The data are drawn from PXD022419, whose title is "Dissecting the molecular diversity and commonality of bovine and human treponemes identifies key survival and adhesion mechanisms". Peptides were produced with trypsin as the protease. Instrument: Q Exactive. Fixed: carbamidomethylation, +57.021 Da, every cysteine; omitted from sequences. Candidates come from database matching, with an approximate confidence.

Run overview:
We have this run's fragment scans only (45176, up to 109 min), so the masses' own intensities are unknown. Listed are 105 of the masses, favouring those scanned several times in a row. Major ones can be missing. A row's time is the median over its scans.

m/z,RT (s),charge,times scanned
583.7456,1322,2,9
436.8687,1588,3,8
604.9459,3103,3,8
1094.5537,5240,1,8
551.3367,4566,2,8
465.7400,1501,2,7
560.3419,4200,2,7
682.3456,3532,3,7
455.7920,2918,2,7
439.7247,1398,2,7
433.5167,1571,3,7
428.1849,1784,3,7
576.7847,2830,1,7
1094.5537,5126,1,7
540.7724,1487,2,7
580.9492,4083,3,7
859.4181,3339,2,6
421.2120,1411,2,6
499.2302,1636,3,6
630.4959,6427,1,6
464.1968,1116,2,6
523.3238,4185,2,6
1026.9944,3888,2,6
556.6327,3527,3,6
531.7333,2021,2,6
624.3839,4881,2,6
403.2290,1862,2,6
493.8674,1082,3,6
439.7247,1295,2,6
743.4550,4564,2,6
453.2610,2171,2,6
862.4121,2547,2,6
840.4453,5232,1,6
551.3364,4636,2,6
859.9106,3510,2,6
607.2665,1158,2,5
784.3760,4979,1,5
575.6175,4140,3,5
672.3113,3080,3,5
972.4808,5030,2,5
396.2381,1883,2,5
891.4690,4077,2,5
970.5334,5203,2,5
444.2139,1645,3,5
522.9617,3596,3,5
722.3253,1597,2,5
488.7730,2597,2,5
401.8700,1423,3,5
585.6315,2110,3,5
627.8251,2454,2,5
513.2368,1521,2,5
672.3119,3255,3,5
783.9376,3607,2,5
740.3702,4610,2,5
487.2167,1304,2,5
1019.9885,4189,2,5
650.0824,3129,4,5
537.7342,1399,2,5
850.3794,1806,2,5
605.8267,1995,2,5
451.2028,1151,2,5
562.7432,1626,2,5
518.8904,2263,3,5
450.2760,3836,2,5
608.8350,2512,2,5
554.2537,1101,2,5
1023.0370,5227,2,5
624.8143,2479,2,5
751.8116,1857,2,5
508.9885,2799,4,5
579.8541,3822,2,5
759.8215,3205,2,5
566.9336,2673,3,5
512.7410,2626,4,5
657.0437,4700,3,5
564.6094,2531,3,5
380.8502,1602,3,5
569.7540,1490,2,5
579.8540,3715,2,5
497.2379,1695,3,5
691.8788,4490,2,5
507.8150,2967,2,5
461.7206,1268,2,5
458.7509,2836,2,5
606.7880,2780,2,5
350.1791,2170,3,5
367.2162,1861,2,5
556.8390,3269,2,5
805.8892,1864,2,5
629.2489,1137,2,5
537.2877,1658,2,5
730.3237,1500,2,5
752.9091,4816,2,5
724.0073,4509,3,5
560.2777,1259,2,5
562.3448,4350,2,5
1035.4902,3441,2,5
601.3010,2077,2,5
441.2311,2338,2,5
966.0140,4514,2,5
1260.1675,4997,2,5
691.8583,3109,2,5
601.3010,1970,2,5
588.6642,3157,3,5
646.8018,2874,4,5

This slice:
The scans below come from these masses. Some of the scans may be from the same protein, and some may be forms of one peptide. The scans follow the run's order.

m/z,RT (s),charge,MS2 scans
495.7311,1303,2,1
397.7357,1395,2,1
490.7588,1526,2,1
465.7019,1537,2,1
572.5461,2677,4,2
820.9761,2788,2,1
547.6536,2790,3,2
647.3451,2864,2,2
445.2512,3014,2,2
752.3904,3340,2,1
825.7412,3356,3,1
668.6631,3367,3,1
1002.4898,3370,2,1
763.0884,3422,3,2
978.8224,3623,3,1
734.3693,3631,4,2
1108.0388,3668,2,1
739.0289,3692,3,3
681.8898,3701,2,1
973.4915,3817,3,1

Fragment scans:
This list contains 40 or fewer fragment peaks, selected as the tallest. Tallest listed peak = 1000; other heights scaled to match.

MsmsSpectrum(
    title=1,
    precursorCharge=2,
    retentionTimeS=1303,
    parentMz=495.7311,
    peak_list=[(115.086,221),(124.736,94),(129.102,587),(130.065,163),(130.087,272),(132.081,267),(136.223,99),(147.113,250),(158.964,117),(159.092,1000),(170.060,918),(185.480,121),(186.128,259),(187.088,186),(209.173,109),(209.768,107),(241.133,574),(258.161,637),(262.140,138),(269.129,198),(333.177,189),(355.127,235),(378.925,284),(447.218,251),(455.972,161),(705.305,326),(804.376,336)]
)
Best match: WVEENADK (almost certain, 99%)
Source protein: Peptidase, M24 (TPE_1651, S6A0D7, Treponema pedis)
Identified fragments: 147.113 y1 +K, 262.140 y2 +D, 333.177 y3 +A, 447.218 y4 +N, 705.305 y6 +EE, 804.376 y7 +V, 129.102 y1-H2O, 130.087 y1-NH3, 258.161 a2, 159.092 immonium W

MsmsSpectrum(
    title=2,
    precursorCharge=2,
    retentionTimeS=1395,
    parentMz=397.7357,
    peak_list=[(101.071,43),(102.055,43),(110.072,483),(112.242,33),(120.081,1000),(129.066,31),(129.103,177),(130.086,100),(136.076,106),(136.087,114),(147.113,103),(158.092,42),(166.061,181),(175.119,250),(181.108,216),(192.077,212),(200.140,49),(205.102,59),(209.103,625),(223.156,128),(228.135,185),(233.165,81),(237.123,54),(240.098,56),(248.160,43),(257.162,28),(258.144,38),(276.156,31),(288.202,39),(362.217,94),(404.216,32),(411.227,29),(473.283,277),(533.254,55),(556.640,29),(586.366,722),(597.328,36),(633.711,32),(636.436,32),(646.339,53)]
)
Best match: AHINLAR (highly likely, 95%)
Source protein: Peptidase, M24 (TPE_1651, S6A0D7, Treponema pedis)
Identified fragments: 175.119 y1 +R, 473.283 y4 +NLA, 586.366 y5 +I, 362.217 y6²⁺ +H, 209.103 b2 +AH, 158.092 y1-NH3, 181.108 a2, 200.140 IN-CO internal, 228.135 IN internal, 110.072 immonium H

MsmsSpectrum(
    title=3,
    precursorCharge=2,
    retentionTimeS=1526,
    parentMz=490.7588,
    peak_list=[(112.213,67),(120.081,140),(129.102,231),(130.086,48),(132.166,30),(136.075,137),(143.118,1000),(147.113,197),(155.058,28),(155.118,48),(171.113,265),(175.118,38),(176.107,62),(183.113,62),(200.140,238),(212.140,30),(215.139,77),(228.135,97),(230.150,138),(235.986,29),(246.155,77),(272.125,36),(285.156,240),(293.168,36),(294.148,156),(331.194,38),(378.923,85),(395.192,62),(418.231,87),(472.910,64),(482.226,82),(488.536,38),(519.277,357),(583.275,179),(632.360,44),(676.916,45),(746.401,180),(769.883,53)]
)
Best match: GLNITSTM[+15.9949]K (almost certain, 99%)
Source protein: Peptidase, M24 (TPE_1651, S6A0D7, Treponema pedis)
Identified fragments: 147.113 y1 +K, 294.148 y2 +M[+15.9949], 395.192 y3 +T, 482.226 y4 +S, 583.275 y5 +T, 171.113 b2 +GL, 285.156 b3 +N, 129.102 y1-H2O, 130.086 y1-NH3, 230.150 y2-CH4SO, 418.231 y4-CH4SO, 519.277 y5-CH4SO, 632.360 y6-CH4SO, 746.401 y7-CH4SO, 143.118 a2, 200.140 LN-CO internal, 215.139 IT internal, 228.135 LN internal

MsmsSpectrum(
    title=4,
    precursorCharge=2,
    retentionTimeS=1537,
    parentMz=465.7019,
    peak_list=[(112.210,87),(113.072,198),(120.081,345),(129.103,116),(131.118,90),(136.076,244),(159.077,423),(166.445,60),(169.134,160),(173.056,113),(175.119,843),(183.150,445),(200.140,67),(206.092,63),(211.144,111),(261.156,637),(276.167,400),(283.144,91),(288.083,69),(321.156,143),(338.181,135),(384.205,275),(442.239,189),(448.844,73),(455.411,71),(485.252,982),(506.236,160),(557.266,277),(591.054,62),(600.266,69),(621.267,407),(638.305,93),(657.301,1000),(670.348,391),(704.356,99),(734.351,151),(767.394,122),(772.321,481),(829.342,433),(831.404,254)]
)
Best match: TGDGDFYR (almost certain, 99%)
Source protein: Peptidase, M24 (TPE_1651, S6A0D7, Treponema pedis)
Identified fragments: 175.119 y1 +R, 338.181 y2 +Y, 485.252 y3 +F, 600.266 y4 +D, 657.301 y5 +G, 772.321 y6 +D, 829.342 y7 +G, 159.077 b2 +TG, 321.156 y2-NH3, 173.056 GD internal, 288.083 DGD internal, 120.081 immonium F, 136.076 immonium Y
Looks chimeric with: VPLDSPM[+15.9949]R/2 at m/z 465.74, with 506.236 y4, 621.267 y5, 734.351 y6, 831.404 y7

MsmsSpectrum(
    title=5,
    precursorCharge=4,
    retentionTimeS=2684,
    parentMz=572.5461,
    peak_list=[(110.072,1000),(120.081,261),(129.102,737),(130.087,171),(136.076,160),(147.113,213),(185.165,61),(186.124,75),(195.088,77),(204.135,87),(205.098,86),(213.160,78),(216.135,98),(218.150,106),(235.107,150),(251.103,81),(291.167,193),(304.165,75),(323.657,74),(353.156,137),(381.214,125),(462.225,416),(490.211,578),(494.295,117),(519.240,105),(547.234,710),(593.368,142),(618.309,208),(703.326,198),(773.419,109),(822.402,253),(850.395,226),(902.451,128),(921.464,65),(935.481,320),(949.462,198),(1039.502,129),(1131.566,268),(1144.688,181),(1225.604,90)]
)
Best match: HGTGHGVGFVLSVHEGPQSISGK (almost certain, 99%)
Source protein: Peptidase, M24 (TPE_1651, S6A0D7, Treponema pedis)
Identified fragments: 147.113 y1 +K, 204.135 y2 +G, 291.167 y3 +S, 773.419 y8, 902.451 y9 +E, 1039.502 y10 +H, 1225.604 y12 +SV, 195.088 b2 +HG, 353.156 b4 +TG, 490.211 b5 +H, 547.234 b6 +G, 323.657 b7²⁺ +V, 703.326 b8 +G, 850.395 b9 +F, 949.462 b10 +V, 129.102 y1-H2O, 130.087 y1-NH3, 186.124 y2-H2O, 1131.566 b12-H2O, 519.240 a6, 822.402 a9, 921.464 a10, 185.165 VL-CO internal, 205.098 GF internal, 213.160 VL internal, 304.165 VGF internal, 110.072 immonium H, 120.081 immonium F

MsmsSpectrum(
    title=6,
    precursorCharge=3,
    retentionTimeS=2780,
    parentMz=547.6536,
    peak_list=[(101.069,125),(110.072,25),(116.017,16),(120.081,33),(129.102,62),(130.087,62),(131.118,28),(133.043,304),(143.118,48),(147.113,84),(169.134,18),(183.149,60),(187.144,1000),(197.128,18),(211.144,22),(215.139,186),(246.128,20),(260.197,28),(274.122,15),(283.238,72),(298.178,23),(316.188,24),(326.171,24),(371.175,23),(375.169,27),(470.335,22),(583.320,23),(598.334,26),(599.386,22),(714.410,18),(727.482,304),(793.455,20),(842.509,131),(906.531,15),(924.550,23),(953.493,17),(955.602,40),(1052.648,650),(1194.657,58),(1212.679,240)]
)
Best match: TITLCPIDTRPIIK (almost certain, 99%)
Source protein: Peptidase, M24 (TPE_1651, S6A0D7, Treponema pedis)
Identified fragments: 147.113 y1 +K, 260.197 y2 +I, 187.144 y3²⁺ +I, 470.335 y4 +P, 727.482 y6 +TR, 842.509 y7 +D, 955.602 y8 +I, 1052.648 y9 +P, 1212.679 y10 +C, 215.139 b2 +TI, 316.188 b3 +T, 129.102 y1-H2O, 130.087 y1-NH3, 598.334 y10-NH3²⁺, 197.128 b2-H2O, 298.178 b3-H2O, 183.149 PI-CO internal, 211.144 PI internal, 246.128 LC-CO internal, 274.122 LC internal, 326.171 PID internal, 371.175 LCP internal, 375.169 TLC internal, 583.320 PIDTR internal, 133.043 immonium C(cam)

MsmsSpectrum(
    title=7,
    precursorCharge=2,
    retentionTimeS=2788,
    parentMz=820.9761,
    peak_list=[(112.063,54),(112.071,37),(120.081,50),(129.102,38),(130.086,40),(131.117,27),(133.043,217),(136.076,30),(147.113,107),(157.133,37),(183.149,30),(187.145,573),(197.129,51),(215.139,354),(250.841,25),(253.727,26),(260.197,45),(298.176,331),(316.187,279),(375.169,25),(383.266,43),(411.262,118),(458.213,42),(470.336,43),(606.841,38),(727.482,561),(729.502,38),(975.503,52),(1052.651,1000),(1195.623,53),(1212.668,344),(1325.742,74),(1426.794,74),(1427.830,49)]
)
The same neutral mass as scan 6, at another charge and at about the same time. Recurring here: scan 6's b2, b3, y1, y2, y4, y6, y9 and y10.
Best match: TITLCPIDTRPIIK (almost certain, 99%)
Source protein: Peptidase, M24 (TPE_1651, S6A0D7, Treponema pedis)
Identified fragments: 147.113 y1 +K, 260.197 y2 +I, 470.336 y4 +PI, 727.482 y6 +TR, 1052.651 y9 +PID, 1212.668 y10 +C, 606.841 y10²⁺, 1426.794 y12 +TL, 215.139 b2 +TI, 316.187 b3 +T, 129.102 y1-H2O, 130.086 y1-NH3, 197.129 b2-H2O, 298.176 b3-H2O, 411.262 b4-H2O, 187.145 a2, 375.169 TLC internal, 133.043 immonium C(cam)

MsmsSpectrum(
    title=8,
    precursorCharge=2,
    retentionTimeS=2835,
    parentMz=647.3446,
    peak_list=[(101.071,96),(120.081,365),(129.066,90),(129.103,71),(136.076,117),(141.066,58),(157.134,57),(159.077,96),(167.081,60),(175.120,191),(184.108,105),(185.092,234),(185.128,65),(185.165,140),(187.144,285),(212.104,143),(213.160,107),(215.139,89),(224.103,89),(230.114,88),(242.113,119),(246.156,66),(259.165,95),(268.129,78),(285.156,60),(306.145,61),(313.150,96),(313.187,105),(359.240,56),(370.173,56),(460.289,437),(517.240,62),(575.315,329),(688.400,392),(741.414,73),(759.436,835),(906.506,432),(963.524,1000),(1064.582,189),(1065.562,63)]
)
Best match: AGTTGFALDTLAR (almost certain, 99%)
Source protein: Peptidase, M24 (TPE_1651, S6A0D7, Treponema pedis)
Identified fragments: 175.120 y1 +R, 246.156 y2 +A, 359.240 y3 +L, 460.289 y4 +T, 575.315 y5 +D, 688.400 y6 +L, 759.436 y7 +A, 906.506 y8 +F, 963.524 y9 +G, 1064.582 y10 +T, 129.066 b2 +AG, 230.114 b3 +T, 212.104 b3-H2O, 313.150 b4-H2O, 370.173 b5-H2O, 517.240 b6-H2O, 101.071 a2, 141.066 GT-H2O internal, 157.134 AL-CO internal, 159.077 GT internal, 185.128 AL internal, 187.144 TL-CO internal, 215.139 TL internal, 306.145 TGF internal, 120.081 immonium F

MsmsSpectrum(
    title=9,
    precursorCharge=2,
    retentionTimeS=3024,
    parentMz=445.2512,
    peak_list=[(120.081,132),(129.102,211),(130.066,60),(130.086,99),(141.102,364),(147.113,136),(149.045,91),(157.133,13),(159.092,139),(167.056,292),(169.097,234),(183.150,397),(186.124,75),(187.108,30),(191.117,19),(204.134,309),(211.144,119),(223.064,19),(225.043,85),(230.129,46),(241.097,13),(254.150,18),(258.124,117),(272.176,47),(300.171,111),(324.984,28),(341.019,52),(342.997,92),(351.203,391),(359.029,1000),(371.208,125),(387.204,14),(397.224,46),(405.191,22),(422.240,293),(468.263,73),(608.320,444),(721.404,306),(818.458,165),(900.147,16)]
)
Best match: APLWAFGK (almost certain, 99%)
Source protein: Peptidase, M24 (TPE_1651, S6A0D7, Treponema pedis)
Identified fragments: 147.113 y1 +K, 204.134 y2 +G, 351.203 y3 +F, 422.240 y4 +A, 608.320 y5 +W, 721.404 y6 +L, 818.458 y7 +P, 169.097 b2 +AP, 468.263 b4 +LW, 129.102 y1-H2O, 130.086 y1-NH3, 186.124 y2-H2O, 187.108 y2-NH3, 141.102 a2, 183.150 PL-CO internal, 211.144 PL internal, 230.129 WA-CO internal, 258.124 WA internal, 272.176 LW-CO internal, 300.171 LW internal, 371.208 LWA internal, 397.224 PLW internal, 405.191 WAF internal, 120.081 immonium F, 159.092 immonium W

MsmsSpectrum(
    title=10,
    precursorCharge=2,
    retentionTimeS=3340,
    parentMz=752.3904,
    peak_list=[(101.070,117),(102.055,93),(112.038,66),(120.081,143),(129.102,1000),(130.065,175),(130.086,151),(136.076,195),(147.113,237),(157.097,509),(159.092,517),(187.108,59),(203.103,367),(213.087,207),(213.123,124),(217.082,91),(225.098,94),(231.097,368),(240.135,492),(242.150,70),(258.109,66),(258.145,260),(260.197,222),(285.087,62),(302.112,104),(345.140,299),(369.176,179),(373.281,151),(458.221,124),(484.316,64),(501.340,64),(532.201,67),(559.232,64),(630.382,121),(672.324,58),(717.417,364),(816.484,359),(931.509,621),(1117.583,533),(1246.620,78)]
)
Best match: GVTEWDVSEQLLK (almost certain, 99%)
Source protein: Peptidase, M24 (TPE_1651, S6A0D7, Treponema pedis)
Identified fragments: 147.113 y1 +K, 260.197 y2 +L, 373.281 y3 +L, 501.340 y4 +Q, 630.382 y5 +E, 717.417 y6 +S, 816.484 y7 +V, 931.509 y8 +D, 1117.583 y9 +W, 157.097 b2 +GV, 258.145 b3 +T, 130.086 y1-NH3, 484.316 y4-NH3, 240.135 b3-H2O, 369.176 b4-H2O, 129.102 a2, 187.108 VS internal, 203.103 TE-CO internal, 213.087 TE-H2O internal, 217.082 SE internal, 231.097 TE internal, 242.150 QL internal, 258.109 EQ internal, 302.112 WD internal, 345.140 SEQ internal, 458.221 SEQL internal, 532.201 TEWD internal, 101.070 immonium Q, 102.055 immonium E, 159.092 immonium W

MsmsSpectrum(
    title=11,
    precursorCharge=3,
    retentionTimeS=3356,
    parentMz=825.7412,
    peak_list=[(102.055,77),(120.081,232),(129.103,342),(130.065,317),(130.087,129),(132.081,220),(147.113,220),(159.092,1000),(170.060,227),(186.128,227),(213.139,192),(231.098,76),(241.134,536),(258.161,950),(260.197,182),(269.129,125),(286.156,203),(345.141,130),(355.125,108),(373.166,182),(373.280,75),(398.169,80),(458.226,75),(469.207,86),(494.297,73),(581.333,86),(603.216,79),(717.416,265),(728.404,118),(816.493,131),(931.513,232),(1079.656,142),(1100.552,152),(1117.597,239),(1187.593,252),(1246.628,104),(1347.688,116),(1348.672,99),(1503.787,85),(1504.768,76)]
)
Relative to scan 10, this peptide measures about 971.44 Da heavier. The peaks in common include scan 10's y1, y2, y3, y6, y7, y8 and y9.
Best match: WVEENADKGVTEWDVSEQLLK (almost certain, 99%)
Source protein: Peptidase, M24 (TPE_1651, S6A0D7, Treponema pedis)
Identified fragments: 147.113 y1 +K, 260.197 y2 +L, 373.280 y3 +L, 717.416 y6 +SEQ, 816.493 y7 +V, 931.513 y8 +D, 1117.597 y9 +W, 1246.628 y10 +E, 1347.688 y11 +T, 1503.787 y13 +GV, 286.156 b2 +WV, 129.103 y1-H2O, 130.087 y1-NH3, 1100.552 y9-NH3, 258.161 a2, 231.098 TE internal, 345.141 SEQ internal, 458.226 SEQL internal, 102.055 immonium E, 159.092 immonium W
Looks chimeric with: GSDGFSSDAVFSYAIK/2 at m/z 825.89, with 494.297 y4, 581.333 y5, 728.404 y6, 1187.593 y11

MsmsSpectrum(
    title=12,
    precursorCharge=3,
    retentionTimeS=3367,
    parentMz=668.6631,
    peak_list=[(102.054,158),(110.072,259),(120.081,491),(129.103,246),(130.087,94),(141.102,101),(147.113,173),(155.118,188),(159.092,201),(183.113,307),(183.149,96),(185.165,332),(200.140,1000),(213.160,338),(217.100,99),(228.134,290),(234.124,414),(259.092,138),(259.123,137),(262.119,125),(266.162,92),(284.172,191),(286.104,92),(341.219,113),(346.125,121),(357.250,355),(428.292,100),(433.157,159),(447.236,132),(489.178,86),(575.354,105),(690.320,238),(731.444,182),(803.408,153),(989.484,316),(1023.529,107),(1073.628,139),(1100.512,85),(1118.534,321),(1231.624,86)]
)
Best match: NLLSSEEIEWLNEYHK (almost certain, 99%)
Source protein: Peptidase, M24 (TPE_1651, S6A0D7, Treponema pedis)
Identified fragments: 147.113 y1 +K, 284.172 y2 +H, 447.236 y3 +Y, 690.320 y5 +NE, 803.408 y6 +L, 989.484 y7 +W, 1118.534 y8 +E, 1231.624 y9 +I, 228.134 b2 +NL, 341.219 b3 +L, 129.103 y1-H2O, 130.087 y1-NH3, 266.162 y2-H2O, 1100.512 y8-H2O, 200.140 a2, 259.092 EE internal, 346.125 SEE internal, 433.157 SSEE internal, 102.054 immonium E, 110.072 immonium H, 159.092 immonium W

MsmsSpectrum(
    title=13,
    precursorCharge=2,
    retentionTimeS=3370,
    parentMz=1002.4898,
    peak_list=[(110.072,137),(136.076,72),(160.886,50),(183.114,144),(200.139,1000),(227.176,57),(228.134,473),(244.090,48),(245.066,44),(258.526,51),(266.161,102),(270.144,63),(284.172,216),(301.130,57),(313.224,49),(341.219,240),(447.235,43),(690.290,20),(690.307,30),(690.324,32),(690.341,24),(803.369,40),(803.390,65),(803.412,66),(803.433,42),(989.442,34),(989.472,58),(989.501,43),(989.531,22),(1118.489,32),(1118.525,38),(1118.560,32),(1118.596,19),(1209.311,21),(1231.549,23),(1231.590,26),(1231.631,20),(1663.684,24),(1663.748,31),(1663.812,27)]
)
Same neutral mass as scan 12, at another charge and at about the same time. The peaks in common include that scan's b3, y2, y3, y5, y6, y7, y8 and y9.
Best match: NLLSSEEIEWLNEYHK (almost certain, 99%)
Source protein: Peptidase, M24 (TPE_1651, S6A0D7, Treponema pedis)
Identified fragments: 284.172 y2 +HK, 447.235 y3 +Y, 690.324 y5 +NE, 803.412 y6 +L, 989.472 y7 +W, 1118.525 y8 +E, 1231.631 y9 +I, 1663.748 y13, 228.134 b2 +NL, 341.219 b3 +L, 266.161 y2-H2O, 200.139 a2, 313.224 a3, 227.176 LL internal, 301.130 YH internal, 110.072 immonium H, 136.076 immonium Y

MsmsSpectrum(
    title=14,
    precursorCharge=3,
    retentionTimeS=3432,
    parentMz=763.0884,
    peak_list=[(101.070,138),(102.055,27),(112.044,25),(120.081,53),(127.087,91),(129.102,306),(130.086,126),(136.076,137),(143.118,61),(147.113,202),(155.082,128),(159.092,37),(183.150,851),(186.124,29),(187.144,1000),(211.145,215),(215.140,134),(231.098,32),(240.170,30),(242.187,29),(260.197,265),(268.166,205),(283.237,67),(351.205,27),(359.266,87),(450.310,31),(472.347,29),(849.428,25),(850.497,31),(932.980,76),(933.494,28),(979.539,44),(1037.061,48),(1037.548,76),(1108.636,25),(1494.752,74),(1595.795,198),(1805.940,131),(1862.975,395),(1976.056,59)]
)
Best match: TIPLGPLTEEEKENYTLVLK (almost certain, 99%)
Source protein: Peptidase, M24 (TPE_1651, S6A0D7, Treponema pedis)
Identified fragments: 147.113 y1 +K, 260.197 y2 +L, 359.266 y3 +V, 472.347 y4 +L, 850.497 y7 +NYT, 979.539 y8 +E, 1494.752 y12, 1595.795 y13 +T, 1805.940 y15 +PL, 1862.975 y16 +G, 1976.056 y17 +L, 1037.061 y18²⁺ +P, 215.140 b2 +TI, 129.102 y1-H2O, 130.086 y1-NH3, 242.187 y2-H2O, 849.428 b15-NH3²⁺, 187.144 a2, 127.087 GP-CO internal, 155.082 GP internal, 183.150 IP-CO internal, 211.145 IP internal, 231.098 TE internal, 268.166 PLG internal, 102.055 immonium E, 136.076 immonium Y

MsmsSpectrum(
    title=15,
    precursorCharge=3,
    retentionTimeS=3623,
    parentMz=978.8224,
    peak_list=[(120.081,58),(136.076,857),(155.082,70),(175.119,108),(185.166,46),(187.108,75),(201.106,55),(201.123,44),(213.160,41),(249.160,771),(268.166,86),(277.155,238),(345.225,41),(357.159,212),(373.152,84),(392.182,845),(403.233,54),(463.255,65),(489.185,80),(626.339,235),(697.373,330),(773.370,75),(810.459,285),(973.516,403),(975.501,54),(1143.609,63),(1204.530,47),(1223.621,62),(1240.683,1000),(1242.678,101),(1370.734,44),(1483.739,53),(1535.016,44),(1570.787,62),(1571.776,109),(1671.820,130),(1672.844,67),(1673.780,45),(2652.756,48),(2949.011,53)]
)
Best match: YIDVPM[+15.9949]QLGMVTSNEPGLYIAGSHGIR (about even, 60%); else YIDVPMQLGM[+15.9949]VTSNEPGLYIAGSHGIR (less likely, 35%)
Localization is not certain.
Source protein: Peptidase, M24 (TPE_1651, S6A0D7, Treponema pedis)
Identified fragments, assuming the first: 175.119 y1 +R, 345.225 y3 +GI, 626.339 y6 +GSH, 697.373 y7 +A, 810.459 y8 +I, 973.516 y9 +Y, 1143.609 y11 +GL, 1240.683 y12 +P, 1570.787 y15 +SNE, 1671.820 y16 +T, 277.155 b2 +YI, 392.182 b3 +D, 249.160 a2, 155.082 PG internal, 201.123 VT internal, 268.166 PGL internal, 373.152 PM[+15.9949]Q internal, 136.076 immonium Y

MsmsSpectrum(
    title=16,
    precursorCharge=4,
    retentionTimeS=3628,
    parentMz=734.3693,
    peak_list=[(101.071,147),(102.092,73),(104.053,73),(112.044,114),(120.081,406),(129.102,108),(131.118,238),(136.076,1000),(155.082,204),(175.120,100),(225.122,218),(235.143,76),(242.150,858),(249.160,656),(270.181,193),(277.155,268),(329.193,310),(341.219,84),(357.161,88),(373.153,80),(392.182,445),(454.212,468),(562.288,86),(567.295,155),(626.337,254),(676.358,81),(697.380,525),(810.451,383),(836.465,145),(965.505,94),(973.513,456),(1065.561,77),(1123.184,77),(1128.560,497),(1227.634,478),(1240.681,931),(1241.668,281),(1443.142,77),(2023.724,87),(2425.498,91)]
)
Best match: YIDVPMQLGM[+15.9949]VTSNEPGLYIAGSHGIR (about even, 50%); else YIDVPM[+15.9949]QLGMVTSNEPGLYIAGSHGIR (less likely, 35%)
Localization is not certain.
Source protein: Peptidase, M24 (TPE_1651, S6A0D7, Treponema pedis)
Identified fragments, assuming the first: 175.120 y1 +R, 626.337 y6, 697.380 y7 +A, 810.451 y8 +I, 973.513 y9 +Y, 1240.681 y12 +PGL, 277.155 b2 +YI, 392.182 b3 +D, 676.358 y13-H2O²⁺, 249.160 a2, 155.082 PG internal, 242.150 QL internal, 357.161 PMQ internal, 101.071 immonium Q, 104.053 immonium M, 136.076 immonium Y

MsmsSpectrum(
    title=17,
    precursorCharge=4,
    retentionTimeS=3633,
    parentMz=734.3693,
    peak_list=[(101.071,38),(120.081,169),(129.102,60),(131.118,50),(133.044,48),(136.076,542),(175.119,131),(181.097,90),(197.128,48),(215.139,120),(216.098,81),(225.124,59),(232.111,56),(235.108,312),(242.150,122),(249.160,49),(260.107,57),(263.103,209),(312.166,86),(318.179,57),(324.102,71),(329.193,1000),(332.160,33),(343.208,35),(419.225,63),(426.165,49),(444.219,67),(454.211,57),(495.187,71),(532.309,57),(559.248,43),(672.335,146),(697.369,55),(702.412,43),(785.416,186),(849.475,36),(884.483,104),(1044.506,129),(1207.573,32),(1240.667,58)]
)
Best match: YIDVPMQLGM[+15.9949]VTSNEPGLYIAGSHGIR (less likely, 35%); else YIDVPM[+15.9949]QLGMVTSNEPGLYIAGSHGIR (less likely, 25%)
Localization is not certain.
Source protein: Peptidase, M24 (TPE_1651, S6A0D7, Treponema pedis), if the peptide is right
Identified fragments, assuming the first: 175.119 y1 +R, 697.369 y7, 1240.667 y12, 249.160 a2, 101.071 immonium Q, 136.076 immonium Y
Looks chimeric with: DFYCVILDDPGR/2 at m/z 735.34, with 263.103 b2, 329.193 y3, 426.165 b3, 444.219 y4, 559.248 y5, 672.335 y6, 785.416 y7, 884.483 y8, 1207.573 y10

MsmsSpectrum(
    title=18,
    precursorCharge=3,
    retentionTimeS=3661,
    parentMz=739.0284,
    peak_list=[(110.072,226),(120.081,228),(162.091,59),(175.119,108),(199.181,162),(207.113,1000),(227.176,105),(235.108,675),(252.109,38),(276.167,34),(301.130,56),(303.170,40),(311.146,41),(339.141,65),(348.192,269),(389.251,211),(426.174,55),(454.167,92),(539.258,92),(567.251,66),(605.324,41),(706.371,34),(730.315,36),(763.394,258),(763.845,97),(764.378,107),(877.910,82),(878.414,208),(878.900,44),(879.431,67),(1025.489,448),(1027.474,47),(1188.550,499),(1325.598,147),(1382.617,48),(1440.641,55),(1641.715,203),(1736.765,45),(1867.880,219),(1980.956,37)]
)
Best match: SFLLLDSGGHYFDGTTDITR (almost certain, 99%)
Source protein: Peptidase, M24 (TPE_1651, S6A0D7, Treponema pedis)
Identified fragments: 175.119 y1 +R, 276.167 y2 +T, 389.251 y3 +I, 605.324 y5 +TD, 303.170 y5²⁺, 706.371 y6 +T, 763.394 y7 +G, 878.414 y8 +D, 1025.489 y9 +F, 1188.550 y10 +Y, 1325.598 y11 +H, 1382.617 y12 +G, 763.845 y14²⁺ +SG, 1641.715 y15 +D, 877.910 y16²⁺ +L, 1867.880 y17 +L, 1980.956 y18 +L, 235.108 b2 +SF, 348.192 b3 +L, 207.113 a2, 199.181 LL-CO internal, 227.176 LL internal, 252.109 GGH internal, 301.130 HY internal, 339.141 SGGH internal, 110.072 immonium H, 120.081 immonium F

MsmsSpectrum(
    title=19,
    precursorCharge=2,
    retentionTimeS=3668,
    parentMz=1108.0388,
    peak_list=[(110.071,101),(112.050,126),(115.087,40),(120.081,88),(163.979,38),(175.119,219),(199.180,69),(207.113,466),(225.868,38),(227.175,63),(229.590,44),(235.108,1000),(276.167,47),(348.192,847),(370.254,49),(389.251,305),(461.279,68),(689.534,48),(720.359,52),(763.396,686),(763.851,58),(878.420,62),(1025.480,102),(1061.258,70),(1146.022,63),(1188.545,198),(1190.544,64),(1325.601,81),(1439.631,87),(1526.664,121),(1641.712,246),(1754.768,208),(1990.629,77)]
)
Same neutral mass as scan 18, at another charge and at about the same time. Shared peaks include scan 18's y3, y7, y8, y9, y10, y11, y14²⁺ and y15.
Best match: SFLLLDSGGHYFDGTTDITR (almost certain, 99%)
Source protein: Peptidase, M24 (TPE_1651, S6A0D7, Treponema pedis)
Identified fragments: 175.119 y1 +R, 276.167 y2 +T, 389.251 y3 +I, 763.396 y7, 878.420 y8 +D, 1025.480 y9 +F, 1188.545 y10 +Y, 1325.601 y11 +H, 1439.631 y13 +GG, 1526.664 y14 +S, 763.851 y14²⁺, 1641.712 y15 +D, 1754.768 y16 +L, 235.108 b2 +SF, 348.192 b3 +L, 461.279 b4 +L, 207.113 a2, 199.180 LL-CO internal, 227.175 LL internal, 110.071 immonium H, 120.081 immonium F

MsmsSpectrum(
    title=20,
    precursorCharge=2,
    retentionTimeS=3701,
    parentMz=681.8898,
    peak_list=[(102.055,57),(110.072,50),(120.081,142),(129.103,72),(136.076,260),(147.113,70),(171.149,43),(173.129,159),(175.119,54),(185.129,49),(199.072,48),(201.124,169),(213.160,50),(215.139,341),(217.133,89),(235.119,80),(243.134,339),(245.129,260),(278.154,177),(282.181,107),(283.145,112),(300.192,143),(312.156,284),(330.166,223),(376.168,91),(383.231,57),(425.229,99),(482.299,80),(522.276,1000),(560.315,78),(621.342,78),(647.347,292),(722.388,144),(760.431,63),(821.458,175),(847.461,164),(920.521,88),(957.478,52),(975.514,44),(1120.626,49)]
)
Best match: IESLVVTVPFMK (almost certain, 99%)
Source protein: Peptidase, M24 (TPE_1651, S6A0D7, Treponema pedis)
Identified fragments: 147.113 y1 +K, 278.154 y2 +M, 522.276 y4 +PF, 621.342 y5 +V, 722.388 y6 +T, 821.458 y7 +V, 920.521 y8 +V, 243.134 b2 +IE, 330.166 b3 +S, 129.103 y1-H2O, 312.156 b3-H2O, 215.139 a2, 173.129 SL-CO internal, 201.124 SL internal, 213.160 LV internal, 217.133 PF-CO internal, 245.129 PF internal, 282.181 SLV-H2O internal, 300.192 SLV internal, 376.168 PFM internal, 102.055 immonium E, 120.081 immonium F

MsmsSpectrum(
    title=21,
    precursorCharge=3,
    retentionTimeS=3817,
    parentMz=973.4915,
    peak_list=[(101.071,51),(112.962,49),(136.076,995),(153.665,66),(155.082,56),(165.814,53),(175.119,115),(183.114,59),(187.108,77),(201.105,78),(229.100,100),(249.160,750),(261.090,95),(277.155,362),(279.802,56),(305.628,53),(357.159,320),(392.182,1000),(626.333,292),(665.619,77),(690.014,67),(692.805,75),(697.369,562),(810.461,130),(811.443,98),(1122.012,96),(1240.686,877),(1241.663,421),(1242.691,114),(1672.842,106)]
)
Best match: YIDVPMQLGMVTSNEPGLYIAGSHGIR (highly likely, 90%)
Source protein: Peptidase, M24 (TPE_1651, S6A0D7, Treponema pedis)
Identified fragments: 175.119 y1 +R, 626.333 y6, 697.369 y7 +A, 810.461 y8 +I, 1240.686 y12, 277.155 b2 +YI, 392.182 b3 +D, 249.160 a2, 155.082 PG internal, 201.105 PM-CO internal, 229.100 PM internal, 357.159 PMQ internal, 101.071 immonium Q, 136.076 immonium Y

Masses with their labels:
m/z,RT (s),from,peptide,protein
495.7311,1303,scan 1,WVEENADK,"Peptidase, M24 (S6A0D7)"
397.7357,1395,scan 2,AHINLAR,"Peptidase, M24 (S6A0D7)"
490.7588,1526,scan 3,GLNITSTM[+15.9949]K,"Peptidase, M24 (S6A0D7)"
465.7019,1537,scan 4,TGDGDFYR,"Peptidase, M24 (S6A0D7)"
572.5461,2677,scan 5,HGTGHGVGFVLSVHEGPQSISGK,"Peptidase, M24 (S6A0D7)"
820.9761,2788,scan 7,TITLCPIDTRPIIK,"Peptidase, M24 (S6A0D7)"
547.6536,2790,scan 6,TITLCPIDTRPIIK,"Peptidase, M24 (S6A0D7)"
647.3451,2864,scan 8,AGTTGFALDTLAR,"Peptidase, M24 (S6A0D7)"
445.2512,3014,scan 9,APLWAFGK,"Peptidase, M24 (S6A0D7)"
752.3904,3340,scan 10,GVTEWDVSEQLLK,"Peptidase, M24 (S6A0D7)"
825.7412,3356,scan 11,WVEENADKGVTEWDVSEQLLK,"Peptidase, M24 (S6A0D7)"
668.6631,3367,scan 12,NLLSSEEIEWLNEYHK,"Peptidase, M24 (S6A0D7)"
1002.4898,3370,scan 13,NLLSSEEIEWLNEYHK,"Peptidase, M24 (S6A0D7)"
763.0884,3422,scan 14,TIPLGPLTEEEKENYTLVLK,"Peptidase, M24 (S6A0D7)"
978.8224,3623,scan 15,YIDVPM[+15.9949]QLGMVTSNEPGLYIAGSHGIR (site uncertain),"Peptidase, M24 (S6A0D7)"
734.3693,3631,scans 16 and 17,YIDVPMQLGM[+15.9949]VTSNEPGLYIAGSHGIR (site uncertain),"Peptidase, M24 (S6A0D7)"
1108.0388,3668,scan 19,SFLLLDSGGHYFDGTTDITR,"Peptidase, M24 (S6A0D7)"
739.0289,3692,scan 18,SFLLLDSGGHYFDGTTDITR,"Peptidase, M24 (S6A0D7)"
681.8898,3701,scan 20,IESLVVTVPFMK,"Peptidase, M24 (S6A0D7)"
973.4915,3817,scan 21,YIDVPMQLGMVTSNEPGLYIAGSHGIR,"Peptidase, M24 (S6A0D7)"

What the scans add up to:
- Scans 1, 2, 3, 4, 5, 6, 7, 8, 9, 10, 11, 12, 13, 14, 15, 16, 18, 19, 20 and 21: 15 peptides of Peptidase, M24 (TPE_1651, S6A0D7, Treponema pedis). These scans cover residues 290-298, 326-346, 388-434, 439-459, 463-532 and 535-564 of its 589 residues. Scan 17 may belong here too.